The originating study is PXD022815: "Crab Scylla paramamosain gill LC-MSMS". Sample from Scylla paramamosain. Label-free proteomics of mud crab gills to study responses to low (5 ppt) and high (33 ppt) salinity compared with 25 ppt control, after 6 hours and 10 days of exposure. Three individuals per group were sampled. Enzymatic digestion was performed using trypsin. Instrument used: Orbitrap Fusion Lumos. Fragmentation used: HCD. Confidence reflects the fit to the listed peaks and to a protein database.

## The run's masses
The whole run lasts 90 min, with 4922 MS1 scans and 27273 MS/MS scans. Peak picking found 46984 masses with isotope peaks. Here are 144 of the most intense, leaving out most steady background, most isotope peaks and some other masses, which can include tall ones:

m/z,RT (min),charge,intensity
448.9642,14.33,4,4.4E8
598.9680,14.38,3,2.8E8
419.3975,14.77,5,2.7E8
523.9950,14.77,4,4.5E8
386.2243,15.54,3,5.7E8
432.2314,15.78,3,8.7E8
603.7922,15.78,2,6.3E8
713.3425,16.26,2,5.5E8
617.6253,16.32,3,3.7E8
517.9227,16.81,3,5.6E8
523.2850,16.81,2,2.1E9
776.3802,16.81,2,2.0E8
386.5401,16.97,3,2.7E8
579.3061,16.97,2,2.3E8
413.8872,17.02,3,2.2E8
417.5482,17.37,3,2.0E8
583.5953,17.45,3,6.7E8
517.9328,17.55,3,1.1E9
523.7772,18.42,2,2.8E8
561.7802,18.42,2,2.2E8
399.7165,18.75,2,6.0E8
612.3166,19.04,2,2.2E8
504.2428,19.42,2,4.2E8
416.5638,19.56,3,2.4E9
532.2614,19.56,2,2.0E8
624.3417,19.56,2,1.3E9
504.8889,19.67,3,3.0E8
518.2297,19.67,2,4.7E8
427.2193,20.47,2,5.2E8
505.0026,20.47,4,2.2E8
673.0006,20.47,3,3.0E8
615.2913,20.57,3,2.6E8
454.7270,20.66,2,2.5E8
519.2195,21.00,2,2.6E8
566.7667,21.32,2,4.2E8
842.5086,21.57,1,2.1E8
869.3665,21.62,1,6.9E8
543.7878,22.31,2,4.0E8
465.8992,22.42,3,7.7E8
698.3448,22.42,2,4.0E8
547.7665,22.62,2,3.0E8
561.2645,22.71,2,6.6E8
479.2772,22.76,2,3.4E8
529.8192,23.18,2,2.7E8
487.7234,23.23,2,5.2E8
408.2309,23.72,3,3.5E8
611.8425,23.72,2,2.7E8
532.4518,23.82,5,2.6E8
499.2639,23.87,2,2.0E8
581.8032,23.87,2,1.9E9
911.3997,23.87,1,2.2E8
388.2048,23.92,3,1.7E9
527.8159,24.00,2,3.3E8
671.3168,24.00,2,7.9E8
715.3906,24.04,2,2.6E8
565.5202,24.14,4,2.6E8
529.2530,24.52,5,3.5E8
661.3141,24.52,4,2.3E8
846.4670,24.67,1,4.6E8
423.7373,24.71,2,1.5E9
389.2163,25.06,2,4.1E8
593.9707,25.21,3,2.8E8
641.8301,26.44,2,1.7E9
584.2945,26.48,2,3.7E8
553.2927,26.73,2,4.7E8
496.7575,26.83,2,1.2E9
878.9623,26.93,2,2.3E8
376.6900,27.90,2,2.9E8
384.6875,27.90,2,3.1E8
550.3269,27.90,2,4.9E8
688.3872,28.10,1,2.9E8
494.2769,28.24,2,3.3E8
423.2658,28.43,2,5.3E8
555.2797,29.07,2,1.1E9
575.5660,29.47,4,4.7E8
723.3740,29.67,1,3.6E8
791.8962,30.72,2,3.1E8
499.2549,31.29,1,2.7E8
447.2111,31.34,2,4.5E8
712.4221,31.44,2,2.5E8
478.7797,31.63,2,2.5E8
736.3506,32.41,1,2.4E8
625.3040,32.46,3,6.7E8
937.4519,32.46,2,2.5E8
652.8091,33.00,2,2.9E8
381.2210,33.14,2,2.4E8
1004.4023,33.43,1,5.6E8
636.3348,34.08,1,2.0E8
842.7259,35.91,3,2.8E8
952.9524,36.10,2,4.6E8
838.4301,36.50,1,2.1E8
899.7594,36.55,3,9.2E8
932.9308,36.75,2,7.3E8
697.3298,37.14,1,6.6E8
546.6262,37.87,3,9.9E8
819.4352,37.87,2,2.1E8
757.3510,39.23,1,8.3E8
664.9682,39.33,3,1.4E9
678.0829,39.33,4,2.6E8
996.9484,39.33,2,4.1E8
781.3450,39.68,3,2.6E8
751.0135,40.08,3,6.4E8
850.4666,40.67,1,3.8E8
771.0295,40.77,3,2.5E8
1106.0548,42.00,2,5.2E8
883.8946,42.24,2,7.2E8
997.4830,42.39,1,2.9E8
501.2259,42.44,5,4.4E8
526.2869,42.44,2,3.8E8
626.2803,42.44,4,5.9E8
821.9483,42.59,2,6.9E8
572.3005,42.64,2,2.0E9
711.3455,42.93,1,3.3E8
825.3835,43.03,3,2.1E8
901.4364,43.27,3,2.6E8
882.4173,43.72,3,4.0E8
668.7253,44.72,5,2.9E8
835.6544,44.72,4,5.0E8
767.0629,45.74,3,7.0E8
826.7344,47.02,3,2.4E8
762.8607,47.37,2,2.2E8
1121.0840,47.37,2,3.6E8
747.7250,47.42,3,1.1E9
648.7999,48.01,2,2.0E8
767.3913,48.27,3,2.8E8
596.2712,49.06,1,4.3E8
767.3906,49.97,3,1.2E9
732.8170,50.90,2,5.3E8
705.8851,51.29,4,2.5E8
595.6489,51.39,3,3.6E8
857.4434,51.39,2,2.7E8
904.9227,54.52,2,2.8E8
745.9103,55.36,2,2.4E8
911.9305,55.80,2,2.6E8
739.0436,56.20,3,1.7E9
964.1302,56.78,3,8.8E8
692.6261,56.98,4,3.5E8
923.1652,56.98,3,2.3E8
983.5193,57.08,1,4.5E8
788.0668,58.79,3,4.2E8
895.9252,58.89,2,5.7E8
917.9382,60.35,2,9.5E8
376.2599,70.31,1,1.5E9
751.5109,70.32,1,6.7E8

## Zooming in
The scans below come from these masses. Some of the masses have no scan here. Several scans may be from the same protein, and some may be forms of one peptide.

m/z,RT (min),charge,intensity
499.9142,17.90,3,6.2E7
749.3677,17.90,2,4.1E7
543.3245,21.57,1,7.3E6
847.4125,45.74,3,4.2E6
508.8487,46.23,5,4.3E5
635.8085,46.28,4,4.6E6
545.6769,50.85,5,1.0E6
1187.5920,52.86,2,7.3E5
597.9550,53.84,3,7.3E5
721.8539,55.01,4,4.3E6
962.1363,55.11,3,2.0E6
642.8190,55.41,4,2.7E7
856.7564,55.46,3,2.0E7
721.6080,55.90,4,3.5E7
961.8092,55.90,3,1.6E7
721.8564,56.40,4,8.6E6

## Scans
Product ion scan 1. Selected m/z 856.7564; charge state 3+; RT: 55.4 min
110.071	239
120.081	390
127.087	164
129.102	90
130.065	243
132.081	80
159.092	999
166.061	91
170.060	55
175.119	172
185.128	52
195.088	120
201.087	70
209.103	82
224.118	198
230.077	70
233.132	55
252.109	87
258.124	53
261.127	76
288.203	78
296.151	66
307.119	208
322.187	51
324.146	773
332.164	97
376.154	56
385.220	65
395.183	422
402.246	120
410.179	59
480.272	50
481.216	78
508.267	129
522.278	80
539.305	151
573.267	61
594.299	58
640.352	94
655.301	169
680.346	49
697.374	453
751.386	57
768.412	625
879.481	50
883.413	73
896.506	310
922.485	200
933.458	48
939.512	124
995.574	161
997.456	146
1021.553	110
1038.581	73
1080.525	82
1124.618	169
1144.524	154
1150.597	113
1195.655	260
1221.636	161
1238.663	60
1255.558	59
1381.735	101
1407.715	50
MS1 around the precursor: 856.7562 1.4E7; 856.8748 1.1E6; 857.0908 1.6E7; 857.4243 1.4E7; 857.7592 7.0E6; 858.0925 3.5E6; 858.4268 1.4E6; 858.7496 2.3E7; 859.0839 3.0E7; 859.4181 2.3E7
Putative peptide: WHAIM[Oxidation]IDNFWAEVK[Carbamyl]AGTHNIR
ID confidence: probable, 85%
Identified fragments: y1 +R (175.119), y2 +I (288.203), y3 +N (402.246), y4 +H (539.305), y5 +T (640.352), y6 +G (697.374), y7 +A (768.412), y8 +K[Carbamyl] (939.512), y9 +V (1038.581), y11 +AE (1238.663), b2 +WH (324.146), b3 +A (395.183), b4 +I (508.267), b5 +M[Oxidation] (655.301), b7 +ID (883.413), b8 +N (997.456), b9 +F (1144.524), y3-NH3 (385.220), y4-NH3 (522.278), y6-NH3 (680.346), y7-NH3 (751.386), y8-NH3 (922.485), y9-NH3 (1021.553), y10-NH3 (1150.597), y11-NH3 (1221.636), y12-NH3 (1407.715), b8-CH4SO (933.458), b9-CH4SO (1080.525), a2 (296.151), a4 (480.272), int. AI (185.128), int. AE (201.087), int. HA (209.103), int. DN (230.077), int. IM[Oxidation]-CO (233.132), int. HN (252.109), int. WA (258.124), int. IM[Oxidation] (261.127), int. HAI (322.187), int. AIM[Oxidation] (332.164), int. M[Oxidation]ID (376.154), int. GTHN (410.179), Imm-H (110.071), Imm-F (120.081), Imm-W (159.092)

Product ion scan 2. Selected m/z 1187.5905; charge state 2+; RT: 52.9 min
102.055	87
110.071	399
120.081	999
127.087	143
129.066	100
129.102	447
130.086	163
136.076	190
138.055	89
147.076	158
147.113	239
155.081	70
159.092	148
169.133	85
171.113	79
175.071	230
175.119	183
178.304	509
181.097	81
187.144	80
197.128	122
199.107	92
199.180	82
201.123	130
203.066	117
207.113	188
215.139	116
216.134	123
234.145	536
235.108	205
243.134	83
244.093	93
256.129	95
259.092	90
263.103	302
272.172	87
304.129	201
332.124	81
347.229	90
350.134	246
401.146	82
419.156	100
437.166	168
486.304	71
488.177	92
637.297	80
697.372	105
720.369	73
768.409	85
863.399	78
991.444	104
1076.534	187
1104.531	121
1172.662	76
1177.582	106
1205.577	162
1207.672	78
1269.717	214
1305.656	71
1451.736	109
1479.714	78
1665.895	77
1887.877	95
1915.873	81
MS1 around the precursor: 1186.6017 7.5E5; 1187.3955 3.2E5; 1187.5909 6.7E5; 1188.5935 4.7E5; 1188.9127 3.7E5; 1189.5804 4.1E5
Putative peptide: SSFDSSVTIQDRVSFEELISK
ID confidence: probable, 90%
Identified fragments: y1 +K (147.113), y2 +S (234.145), y3 +I (347.229), y10 (1207.672), b2 +SS (175.071), b4 +FD (437.166), y1-H2O (129.102), y1-NH3 (130.086), y2-H2O (216.134), y11-NH3 (1305.656), b3-H2O (304.129), b4-H2O (419.156), a2 (147.076), int. SFD-H2O (332.124), int. SFD (350.134), Imm-E (102.055), Imm-F (120.081)

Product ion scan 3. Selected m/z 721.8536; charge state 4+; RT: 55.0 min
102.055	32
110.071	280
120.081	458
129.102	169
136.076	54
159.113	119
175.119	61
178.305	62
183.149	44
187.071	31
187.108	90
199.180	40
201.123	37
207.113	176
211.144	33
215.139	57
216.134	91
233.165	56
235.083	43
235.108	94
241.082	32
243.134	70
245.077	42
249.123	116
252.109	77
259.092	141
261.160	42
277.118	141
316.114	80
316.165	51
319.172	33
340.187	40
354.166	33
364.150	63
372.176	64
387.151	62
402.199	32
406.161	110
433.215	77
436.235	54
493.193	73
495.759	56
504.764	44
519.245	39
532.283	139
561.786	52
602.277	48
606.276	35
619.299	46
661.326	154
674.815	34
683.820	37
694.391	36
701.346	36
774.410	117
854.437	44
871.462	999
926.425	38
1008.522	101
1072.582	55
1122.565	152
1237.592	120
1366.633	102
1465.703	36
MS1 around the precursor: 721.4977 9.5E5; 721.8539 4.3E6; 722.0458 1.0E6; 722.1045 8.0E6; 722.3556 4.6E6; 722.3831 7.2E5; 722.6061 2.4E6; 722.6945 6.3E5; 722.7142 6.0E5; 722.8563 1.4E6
Putative peptide: VSFEELISKADEAVEN[Deamidated]NHPLEVNSGR
ID confidence: probable, 95%
Identified fragments: y1 +R (175.119), y3 +SG (319.172), y4 +N (433.215), y5 +V (532.283), y6 +E (661.326), y7 +L (774.410), y8 +P (871.462), y8²⁺ (436.235), y9 +H (1008.522), y9²⁺ (504.764), y10 +N (1122.565), y10²⁺ (561.786), y11 +N[Deamidated] (1237.592), y11²⁺ (619.299), y12 +E (1366.633), y12²⁺ (683.820), y13 +V (1465.703), y17²⁺ (926.425), b2 +VS (187.108), y8-NH3 (854.437), y9-H2O²⁺ (495.759), y12-H2O²⁺ (674.815), b3-H2O (316.165), b13-H2O²⁺ (701.346), a2 (159.113), int. PL-CO (183.149), int. AD (187.071), int. IS (201.123), int. SF-CO (207.113), int. PL (211.144), int. EL-CO (215.139), int. SK (216.134), int. SF (235.108), int. EE-H2O (241.082), int. EL (243.134), int. DE (245.077), int. FE-CO (249.123), int. NH (252.109), int. EE (259.092), int. FE (277.118), int. ADE (316.114), int. PLE (340.187), int. EEL-H2O (354.166), int. SFE (364.150), int. EEL (372.176), int. ADEA (387.151), int. SKAD (402.199), int. FEE (406.161), int. SFEE (493.193), int. FEEL (519.245), Imm-E (102.055), Imm-H (110.071), Imm-F (120.081)

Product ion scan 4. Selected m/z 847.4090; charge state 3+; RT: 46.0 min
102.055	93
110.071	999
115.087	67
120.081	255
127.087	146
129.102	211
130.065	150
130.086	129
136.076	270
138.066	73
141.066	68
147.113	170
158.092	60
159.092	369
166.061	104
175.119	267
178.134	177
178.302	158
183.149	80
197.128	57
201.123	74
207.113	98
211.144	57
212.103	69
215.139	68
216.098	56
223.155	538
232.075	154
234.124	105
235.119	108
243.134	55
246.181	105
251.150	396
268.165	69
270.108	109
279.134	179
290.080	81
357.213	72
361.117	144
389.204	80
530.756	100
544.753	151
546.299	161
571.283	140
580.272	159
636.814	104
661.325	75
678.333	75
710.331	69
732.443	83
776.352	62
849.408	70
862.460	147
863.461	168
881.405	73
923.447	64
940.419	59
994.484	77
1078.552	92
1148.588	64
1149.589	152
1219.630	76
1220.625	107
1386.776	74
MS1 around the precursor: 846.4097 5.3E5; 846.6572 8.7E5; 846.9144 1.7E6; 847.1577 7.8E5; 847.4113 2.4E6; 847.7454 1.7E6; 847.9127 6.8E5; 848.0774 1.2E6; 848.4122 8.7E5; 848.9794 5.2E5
Putative peptide: HIDENRWHAIM[Oxidation]IDNFWAEVK
ID confidence: probable, 90%
Identified fragments: y1 +K (147.113), y2 +V (246.181), b2 +HI (251.150), b8²⁺ (544.753), b9²⁺ +A (580.272), b10²⁺ +I (636.814), b11²⁺ +M[Oxidation] (710.331), b14²⁺ +IDN (881.405), y1-H2O (129.102), y1-NH3 (130.086), y3-H2O (357.213), a2 (223.155), Imm-E (102.055), Imm-H (110.071), Imm-F (120.081), Imm-W (159.092)

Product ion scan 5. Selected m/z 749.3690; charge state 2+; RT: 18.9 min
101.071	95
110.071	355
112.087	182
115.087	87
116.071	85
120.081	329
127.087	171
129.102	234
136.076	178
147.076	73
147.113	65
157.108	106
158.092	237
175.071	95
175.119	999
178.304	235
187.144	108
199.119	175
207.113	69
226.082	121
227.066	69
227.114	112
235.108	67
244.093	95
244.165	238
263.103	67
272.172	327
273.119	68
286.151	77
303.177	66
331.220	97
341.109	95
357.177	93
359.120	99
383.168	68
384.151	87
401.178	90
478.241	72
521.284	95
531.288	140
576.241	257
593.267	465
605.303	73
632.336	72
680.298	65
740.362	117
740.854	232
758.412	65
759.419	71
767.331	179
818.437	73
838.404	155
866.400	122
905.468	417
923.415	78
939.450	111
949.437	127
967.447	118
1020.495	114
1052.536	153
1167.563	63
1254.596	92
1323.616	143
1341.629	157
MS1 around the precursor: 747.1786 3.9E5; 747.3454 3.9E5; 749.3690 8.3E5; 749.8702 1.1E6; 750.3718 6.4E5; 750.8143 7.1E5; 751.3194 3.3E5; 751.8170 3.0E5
Putative peptide: RSSFDSSVTIQDR
ID confidence: secure, 99%
Identified fragments: y1 +R (175.119), y4 +IQD (531.288), y5 +T (632.336), y7 +SV (818.437), y8 +S (905.468), y9 +D (1020.495), y10 +F (1167.563), y11 +S (1254.596), y12 +S (1341.629), b4 (478.241), b5 +D (593.267), b6 +S (680.298), b7 +S (767.331), b8 +V (866.400), b9 +T (967.447), b12 +IQD (1323.616), y1-H2O (157.108), y1-NH3 (158.092), y2-NH3 (273.119), y3-NH3 (401.178), b2-NH3 (227.114), b5-NH3 (576.241), b9-H2O (949.437), a3 (303.177), a8 (838.404), a9 (939.450), p-H2O²⁺ (740.362), p-NH3²⁺ (740.854), int. SS-CO (147.076), int. SS (175.071), int. SF-CO (207.113), int. SF (235.108), int. QD (244.093), int. FD (263.103), int. IQD (357.177), Imm-Q (101.071), Imm-R-NH3 (112.087), Imm-F (120.081)

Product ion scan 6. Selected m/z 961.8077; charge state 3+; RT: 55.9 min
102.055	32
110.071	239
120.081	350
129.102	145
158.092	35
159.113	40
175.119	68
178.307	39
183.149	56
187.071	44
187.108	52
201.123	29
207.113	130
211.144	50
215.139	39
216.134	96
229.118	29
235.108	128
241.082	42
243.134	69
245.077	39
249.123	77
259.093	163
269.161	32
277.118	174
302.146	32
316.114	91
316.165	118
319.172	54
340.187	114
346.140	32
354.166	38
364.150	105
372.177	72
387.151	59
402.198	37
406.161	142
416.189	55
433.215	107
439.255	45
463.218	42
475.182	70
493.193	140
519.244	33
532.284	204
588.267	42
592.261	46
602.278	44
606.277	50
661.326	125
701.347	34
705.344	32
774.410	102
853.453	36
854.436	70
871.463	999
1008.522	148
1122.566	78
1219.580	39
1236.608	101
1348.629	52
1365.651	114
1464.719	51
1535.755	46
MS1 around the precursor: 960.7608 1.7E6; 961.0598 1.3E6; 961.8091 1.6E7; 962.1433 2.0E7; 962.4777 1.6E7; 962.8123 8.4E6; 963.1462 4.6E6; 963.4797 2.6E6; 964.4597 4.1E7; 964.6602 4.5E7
Relative to scan 3, the neutral mass is about 0.98 Da lighter. The peaks in common include that scan's y3, y4, y5, y6, y7, y8, y9 and y10. Moved by the same mass: scan 3's y11 to 1236.608, y12 to 1365.651, y13 to 1464.719.
Putative peptide: VSFEELISKADEAVENNHPLEVNSGR
ID confidence: secure, 99%
Identified fragments: y1 +R (175.119), y3 +SG (319.172), y4 +N (433.215), y5 +V (532.284), y6 +E (661.326), y7 +L (774.410), y8 +P (871.463), y9 +H (1008.522), y10 +N (1122.566), y11 +N (1236.608), y12 +E (1365.651), y13 +V (1464.719), y14 +A (1535.755), b2 +VS (187.108), b4 +FE (463.218), b5 +E (592.261), b6 +L (705.344), y1-NH3 (158.092), y3-NH3 (302.146), y4-NH3 (416.189), y8-H2O (853.453), y8-NH3 (854.436), y11-NH3 (1219.580), y12-NH3 (1348.629), b3-H2O (316.165), b13-H2O²⁺ (701.347), a2 (159.113), int. PL-CO (183.149), int. AD (187.071), int. IS (201.123), int. SF-CO (207.113), int. PL (211.144), int. EL-CO (215.139), int. SK (216.134), int. VE (229.118), int. SF (235.108), int. EE-H2O (241.082), int. EL (243.134), int. DE (245.077), int. FE-CO (249.123), int. EE (259.093), int. FE (277.118), int. ADE (316.114), int. PLE (340.187), int. SFE-H2O (346.140), int. EEL-H2O (354.166), int. SFE (364.150), int. EEL (372.177), int. ADEA (387.151), int. SKAD (402.198), int. FEE (406.161), int. PLEV (439.255), int. SFEE (493.193), int. FEEL (519.244), Imm-E (102.055), Imm-H (110.071), Imm-F (120.081)

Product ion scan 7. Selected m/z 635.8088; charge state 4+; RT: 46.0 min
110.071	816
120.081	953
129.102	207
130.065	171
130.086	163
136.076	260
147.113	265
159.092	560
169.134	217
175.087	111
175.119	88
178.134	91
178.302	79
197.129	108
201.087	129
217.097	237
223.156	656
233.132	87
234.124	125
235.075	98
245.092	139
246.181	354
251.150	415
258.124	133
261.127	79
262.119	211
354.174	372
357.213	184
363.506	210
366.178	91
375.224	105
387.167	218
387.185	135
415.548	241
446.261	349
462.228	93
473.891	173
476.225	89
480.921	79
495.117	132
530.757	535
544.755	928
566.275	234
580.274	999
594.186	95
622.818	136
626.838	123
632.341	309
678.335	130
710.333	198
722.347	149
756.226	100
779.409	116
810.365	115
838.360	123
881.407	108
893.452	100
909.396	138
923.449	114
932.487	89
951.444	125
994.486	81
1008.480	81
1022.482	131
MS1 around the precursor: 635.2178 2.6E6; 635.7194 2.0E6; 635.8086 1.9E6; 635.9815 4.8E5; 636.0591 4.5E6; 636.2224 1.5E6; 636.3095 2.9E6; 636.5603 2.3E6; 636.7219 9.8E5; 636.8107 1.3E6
Same neutral mass as scan 4, at another charge and at about the same time. The peaks in common include scan 4's b2, b8²⁺, b9²⁺, b11²⁺, b14²⁺, y1 and y2.
Putative peptide: HIDENRWHAIM[Oxidation]IDNFWAEVK
ID confidence: secure, 99%
Identified fragments: y1 +K (147.113), y2 +V (246.181), y3 +E (375.224), y4 +A (446.261), y5 +W (632.341), y6 +F (779.409), y7 +N (893.452), y8 +D (1008.480), b2 +HI (251.150), b3 +D (366.178), b7 (951.444), b7²⁺ (476.225), b8²⁺ +H (544.755), b8³⁺ (363.506), b9²⁺ +A (580.274), b9³⁺ (387.185), b11²⁺ +IM[Oxidation] (710.333), b11³⁺ (473.891), b14²⁺ +IDN (881.407), y1-H2O (129.102), y1-NH3 (130.086), y3-H2O (357.213), a2 (223.156), a7 (923.449), int. AE (201.087), int. IM[Oxidation]-CO (233.132), int. NF-CO (234.124), int. WA (258.124), int. IM[Oxidation] (261.127), int. NF (262.119), int. WAE (387.167), Imm-H (110.071), Imm-F (120.081), Imm-W (159.092)

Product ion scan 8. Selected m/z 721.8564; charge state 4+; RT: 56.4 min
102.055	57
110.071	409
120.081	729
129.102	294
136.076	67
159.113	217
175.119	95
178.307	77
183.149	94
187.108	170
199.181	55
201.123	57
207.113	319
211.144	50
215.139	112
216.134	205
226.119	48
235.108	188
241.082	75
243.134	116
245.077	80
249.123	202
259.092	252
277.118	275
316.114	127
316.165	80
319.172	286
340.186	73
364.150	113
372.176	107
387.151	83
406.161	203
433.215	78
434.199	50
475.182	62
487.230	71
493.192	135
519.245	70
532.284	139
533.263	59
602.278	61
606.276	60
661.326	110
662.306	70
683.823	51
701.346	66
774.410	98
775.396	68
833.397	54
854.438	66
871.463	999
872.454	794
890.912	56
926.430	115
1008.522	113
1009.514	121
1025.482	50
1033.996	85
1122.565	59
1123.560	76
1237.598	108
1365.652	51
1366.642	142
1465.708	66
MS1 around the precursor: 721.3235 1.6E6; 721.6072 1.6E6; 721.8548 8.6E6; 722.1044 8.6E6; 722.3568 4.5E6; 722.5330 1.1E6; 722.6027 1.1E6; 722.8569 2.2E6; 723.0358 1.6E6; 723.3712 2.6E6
Same precursor as scan 3. Shared peaks include that scan's y8, y9, y10, y11, y12, y12²⁺, y13 and y17²⁺.
Putative peptide: VSFEELISKADEAVEN[Deamidated]NHPLEVNSGR
ID confidence: favoured, 70%
Could also be: VSFEELISKADEAVENN[Deamidated]HPLEVNSGR, outside chance, 25%
Identified fragments (best match): y1 +R (175.119), y3 +SG (319.172), y4 +N (433.215), y5 +V (532.284), y6 +E (661.326), y7 +L (774.410), y8 +P (871.463), y9 +H (1008.522), y10 +N (1122.565), y11 +N[Deamidated] (1237.598), y12 +E (1366.642), y12²⁺ (683.823), y13 +V (1465.708), y15²⁺ +EA (833.397), y16²⁺ +D (890.912), y17²⁺ +A (926.430), y19²⁺ +SK (1033.996), b2 +VS (187.108), y8-NH3 (854.438), y19-NH3²⁺ (1025.482), b3-H2O (316.165), b13-H2O²⁺ (701.346), a2 (159.113), int. PL-CO (183.149), int. IS (201.123), int. SF-CO (207.113), int. PL (211.144), int. EL-CO (215.139), int. SK (216.134), int. SF (235.108), int. EE-H2O (241.082), int. EL (243.134), int. DE (245.077), int. FE-CO (249.123), int. EE (259.092), int. FE (277.118), int. ADE (316.114), int. PLE (340.186), int. SFE (364.150), int. EEL (372.176), int. ADEA (387.151), int. FEE (406.161), int. SFEE (493.192), int. FEEL (519.245), Imm-E (102.055), Imm-H (110.071), Imm-F (120.081), y10 iso1 (1123.560)

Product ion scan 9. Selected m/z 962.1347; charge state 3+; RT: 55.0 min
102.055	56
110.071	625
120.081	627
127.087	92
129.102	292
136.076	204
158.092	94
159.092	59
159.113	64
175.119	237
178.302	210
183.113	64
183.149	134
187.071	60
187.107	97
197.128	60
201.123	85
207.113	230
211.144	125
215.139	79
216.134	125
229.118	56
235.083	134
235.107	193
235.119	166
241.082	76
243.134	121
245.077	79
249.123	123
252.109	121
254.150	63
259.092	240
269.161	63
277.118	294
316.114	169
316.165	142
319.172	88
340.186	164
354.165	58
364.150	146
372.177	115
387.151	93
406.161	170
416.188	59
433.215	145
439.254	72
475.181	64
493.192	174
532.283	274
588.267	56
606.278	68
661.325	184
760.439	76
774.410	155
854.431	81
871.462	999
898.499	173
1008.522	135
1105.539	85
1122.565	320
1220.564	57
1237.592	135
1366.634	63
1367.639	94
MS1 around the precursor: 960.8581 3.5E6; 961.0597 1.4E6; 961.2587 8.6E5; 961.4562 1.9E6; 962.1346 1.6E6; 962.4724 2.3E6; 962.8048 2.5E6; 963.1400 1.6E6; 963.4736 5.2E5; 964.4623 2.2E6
The same neutral mass as scan 3, at another charge and at about the same time. Shared peaks include that scan's y5, y6, y7, y8, y9, y10, y11 and y12.
Putative peptide: VSFEELISKADEAVEN[Deamidated]NHPLEVNSGR
ID confidence: probable, 85%
Identified fragments: y1 +R (175.119), y3 +SG (319.172), y4 +N (433.215), y5 +V (532.283), y6 +E (661.325), y7 +L (774.410), y8 +P (871.462), y9 +H (1008.522), y10 +N (1122.565), y11 +N[Deamidated] (1237.592), y12 +E (1366.634), b2 +VS (187.107), y1-NH3 (158.092), y4-NH3 (416.188), y8-NH3 (854.431), y10-NH3 (1105.539), y11-NH3 (1220.564), b3-H2O (316.165), a2 (159.113), int. IS-H2O (183.113), int. PL-CO (183.149), int. AD (187.071), int. IS (201.123), int. SF-CO (207.113), int. PL (211.144), int. EL-CO (215.139), int. SK (216.134), int. VE (229.118), int. SF (235.107), int. HP (235.119), int. EE-H2O (241.082), int. EL (243.134), int. DE (245.077), int. FE-CO (249.123), int. NH (252.109), int. EE (259.092), int. FE (277.118), int. ADE (316.114), int. PLE (340.186), int. EEL-H2O (354.165), int. SFE (364.150), int. EEL (372.177), int. ADEA (387.151), int. FEE (406.161), int. PLEV (439.254), int. SFEE (493.192), Imm-E (102.055), Imm-H (110.071), Imm-F (120.081), y12 iso1 (1367.639)

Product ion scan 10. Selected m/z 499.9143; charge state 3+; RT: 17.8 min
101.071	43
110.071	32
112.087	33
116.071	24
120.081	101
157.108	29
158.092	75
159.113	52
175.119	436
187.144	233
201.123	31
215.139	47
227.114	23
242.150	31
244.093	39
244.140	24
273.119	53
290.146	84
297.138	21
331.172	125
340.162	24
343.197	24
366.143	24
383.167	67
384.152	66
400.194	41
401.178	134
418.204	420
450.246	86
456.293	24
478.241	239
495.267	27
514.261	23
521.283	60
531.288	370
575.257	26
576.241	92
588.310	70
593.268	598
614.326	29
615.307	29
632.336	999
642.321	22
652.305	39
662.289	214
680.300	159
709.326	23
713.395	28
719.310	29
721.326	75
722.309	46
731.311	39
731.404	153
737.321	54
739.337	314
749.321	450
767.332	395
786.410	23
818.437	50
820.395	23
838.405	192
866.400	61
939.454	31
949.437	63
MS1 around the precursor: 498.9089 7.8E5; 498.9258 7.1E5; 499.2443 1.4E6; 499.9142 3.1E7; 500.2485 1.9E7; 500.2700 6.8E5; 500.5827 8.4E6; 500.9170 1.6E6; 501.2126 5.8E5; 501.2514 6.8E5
Same neutral mass as scan 5, in a different charge state. Shared peaks include that scan's b5, b6, b7, b8, y1, y4, y5 and y7.
Putative peptide: RSSFDSSVTIQDR
ID confidence: secure, 99%
Identified fragments: y1 +R (175.119), y2 +D (290.146), y3 +Q (418.204), y4 +I (531.288), y5 +T (632.336), y6 +V (731.404), y7 +S (818.437), b2 +RS (244.140), b3 +S (331.172), b4 +F (478.241), b5 +D (593.268), b5²⁺ (297.138), b6 +S (680.300), b7 +S (767.332), b8 +V (866.400), y1-H2O (157.108), y1-NH3 (158.092), y2-NH3 (273.119), y3-H2O (400.194), y3-NH3 (401.178), y4-NH3 (514.261), y5-H2O (614.326), y5-NH3 (615.307), y6-H2O (713.395), b2-NH3 (227.114), b5-H2O (575.257), b5-NH3 (576.241), b6-H2O (662.289), b7-H2O (749.321), b9-H2O (949.437), a4 (450.246), a6 (652.305), a7 (739.337), a8 (838.405), int. TI-CO (187.144), int. VT (201.123), int. TI (215.139), int. IQ (242.150), int. QD (244.093), int. TIQ (343.197), Imm-Q (101.071), Imm-R-NH3 (112.087), Imm-F (120.081)

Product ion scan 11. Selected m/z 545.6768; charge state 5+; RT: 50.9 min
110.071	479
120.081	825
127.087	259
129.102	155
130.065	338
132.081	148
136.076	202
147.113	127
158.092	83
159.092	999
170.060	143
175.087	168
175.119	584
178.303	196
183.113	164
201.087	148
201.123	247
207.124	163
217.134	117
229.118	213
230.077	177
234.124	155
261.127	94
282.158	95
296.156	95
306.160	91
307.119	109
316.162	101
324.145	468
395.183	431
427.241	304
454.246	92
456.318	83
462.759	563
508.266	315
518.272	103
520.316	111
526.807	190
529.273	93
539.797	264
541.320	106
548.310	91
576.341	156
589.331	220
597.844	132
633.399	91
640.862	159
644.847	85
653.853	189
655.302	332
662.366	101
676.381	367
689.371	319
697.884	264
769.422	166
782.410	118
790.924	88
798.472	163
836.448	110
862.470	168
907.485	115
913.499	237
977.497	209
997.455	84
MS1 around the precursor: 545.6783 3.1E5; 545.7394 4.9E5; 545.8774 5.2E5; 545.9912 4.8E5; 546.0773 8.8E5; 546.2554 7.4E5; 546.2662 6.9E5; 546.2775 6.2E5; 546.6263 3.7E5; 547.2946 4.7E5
Relative to scan 1, the neutral mass is about 156.10 Da heavier. The peaks in common include that scan's b2, b3, b4, b5, b8 and y1.
Putative peptide: WHAIM[Oxidation]IDNFWAEVK[Carbamyl]AGTHNIRR
ID confidence: favoured, 75%
Identified fragments: y1 +R (175.119), y7²⁺ (427.241), y8²⁺ +A (462.759), y9²⁺ +K[Carbamyl] (548.310), y10²⁺ +V (597.844), y11²⁺ +E (662.366), y12²⁺ +A (697.884), y13²⁺ +W (790.924), b2 +WH (324.145), b3 +A (395.183), b4 +I (508.266), b5 +M[Oxidation] (655.302), b8 +IDN (997.455), y1-NH3 (158.092), y4-NH3 (541.320), y7-NH3 (836.448), y8-NH3 (907.485), y8-NH3²⁺ (454.246), y9-NH3²⁺ (539.797), y10-NH3²⁺ (589.331), y11-NH3²⁺ (653.853), y12-NH3²⁺ (689.371), y13-NH3²⁺ (782.410), int. AE (201.087), int. ID-CO (201.123), int. ID (229.118), int. DN (230.077), int. IM[Oxidation] (261.127), Imm-H (110.071), Imm-F (120.081), Imm-W (159.092)

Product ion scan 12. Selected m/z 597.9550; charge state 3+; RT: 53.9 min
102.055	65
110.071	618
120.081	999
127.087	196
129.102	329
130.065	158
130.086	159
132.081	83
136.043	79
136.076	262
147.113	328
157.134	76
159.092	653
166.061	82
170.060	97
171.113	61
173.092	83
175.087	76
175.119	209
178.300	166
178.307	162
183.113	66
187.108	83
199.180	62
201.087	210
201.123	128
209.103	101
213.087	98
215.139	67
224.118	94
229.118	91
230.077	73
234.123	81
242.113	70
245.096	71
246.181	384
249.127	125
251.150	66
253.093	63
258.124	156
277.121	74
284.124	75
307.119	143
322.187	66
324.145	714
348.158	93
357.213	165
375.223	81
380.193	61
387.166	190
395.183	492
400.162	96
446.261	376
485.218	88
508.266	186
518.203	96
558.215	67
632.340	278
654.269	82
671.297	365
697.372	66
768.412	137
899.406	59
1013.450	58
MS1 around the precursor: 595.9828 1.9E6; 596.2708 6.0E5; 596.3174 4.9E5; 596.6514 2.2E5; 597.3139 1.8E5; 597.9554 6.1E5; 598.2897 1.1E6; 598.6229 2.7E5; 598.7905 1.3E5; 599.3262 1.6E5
Against scan 7, this peptide measures about 748.36 Da lighter. Recurring here: that scan's y1, y2, y3, y4 and y5.
Putative peptide: WHAIM[Dioxidation]IDNFWAEVK
ID confidence: probable, 90%
Identified fragments: y1 +K (147.113), y2 +V (246.181), y3 +E (375.223), y4 +A (446.261), y5 +W (632.340), b2 +WH (324.145), b3 +A (395.183), b4 +I (508.266), b5 +M[Dioxidation] (671.297), b7 +ID (899.406), b8 +N (1013.450), y1-H2O (129.102), y1-NH3 (130.086), y3-H2O (357.213), int. AE-CO (173.092), int. AE (201.087), int. ID-CO (201.123), int. HA (209.103), int. ID (229.118), int. DN (230.077), int. IM[Dioxidation]-CO (249.127), int. WA (258.124), int. IM[Dioxidation] (277.121), int. HAI (322.187), int. AIM[Dioxidation] (348.158), int. WAE (387.166), int. HAIM[Dioxidation] (485.218), Imm-E (102.055), Imm-H (110.071), Imm-F (120.081), Imm-W (159.092)

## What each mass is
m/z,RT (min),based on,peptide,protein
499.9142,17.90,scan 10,RSSFDSSVTIQDR,Tyrosinase copper-binding domain-containing protein (A0AAW0UCQ1)
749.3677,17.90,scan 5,RSSFDSSVTIQDR,Tyrosinase copper-binding domain-containing protein (A0AAW0UCQ1)
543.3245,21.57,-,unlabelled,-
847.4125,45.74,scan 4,HIDENRWHAIM[Oxidation]IDNFWAEVK,Tyrosinase copper-binding domain-containing protein (A0AAW0UCQ1)
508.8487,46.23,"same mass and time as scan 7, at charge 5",HIDENRWHAIM[Oxidation]IDNFWAEVK,Tyrosinase copper-binding domain-containing protein (A0AAW0UCQ1)
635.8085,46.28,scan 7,HIDENRWHAIM[Oxidation]IDNFWAEVK,Tyrosinase copper-binding domain-containing protein (A0AAW0UCQ1)
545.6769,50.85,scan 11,WHAIM[Oxidation]IDNFWAEVK[Carbamyl]AGTHNIRR (uncertain),"Tyrosinase copper-binding domain-containing protein (A0AAW0UCQ1), if the peptide is right"
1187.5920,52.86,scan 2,SSFDSSVTIQDRVSFEELISK,Tyrosinase copper-binding domain-containing protein (A0AAW0UCQ1)
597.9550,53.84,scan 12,WHAIM[Dioxidation]IDNFWAEVK,Tyrosinase copper-binding domain-containing protein (A0AAW0UCQ1)
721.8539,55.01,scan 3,VSFEELISKADEAVEN[Deamidated]NHPLEVNSGR,Tyrosinase copper-binding domain-containing protein (A0AAW0UCQ1)
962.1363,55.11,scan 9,VSFEELISKADEAVEN[Deamidated]NHPLEVNSGR,Tyrosinase copper-binding domain-containing protein (A0AAW0UCQ1)
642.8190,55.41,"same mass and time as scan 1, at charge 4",WHAIM[Oxidation]IDNFWAEVK[Carbamyl]AGTHNIR,Tyrosinase copper-binding domain-containing protein (A0AAW0UCQ1)
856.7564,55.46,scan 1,WHAIM[Oxidation]IDNFWAEVK[Carbamyl]AGTHNIR,Tyrosinase copper-binding domain-containing protein (A0AAW0UCQ1)
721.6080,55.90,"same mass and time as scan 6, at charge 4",VSFEELISKADEAVENNHPLEVNSGR,Tyrosinase copper-binding domain-containing protein (A0AAW0UCQ1)
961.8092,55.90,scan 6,VSFEELISKADEAVENNHPLEVNSGR,Tyrosinase copper-binding domain-containing protein (A0AAW0UCQ1)
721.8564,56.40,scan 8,VSFEELISKADEAVEN[Deamidated]NHPLEVNSGR (site uncertain),Tyrosinase copper-binding domain-containing protein (A0AAW0UCQ1)

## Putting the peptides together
- Scans 1, 2, 3, 4, 5, 6, 7, 8, 9, 10 and 12: 6 peptides of Tyrosinase copper-binding domain-containing protein (O3P69_004987, A0AAW0UCQ1). These scans cover residues 504-569 of its 664 residues. Scan 11 may belong here too.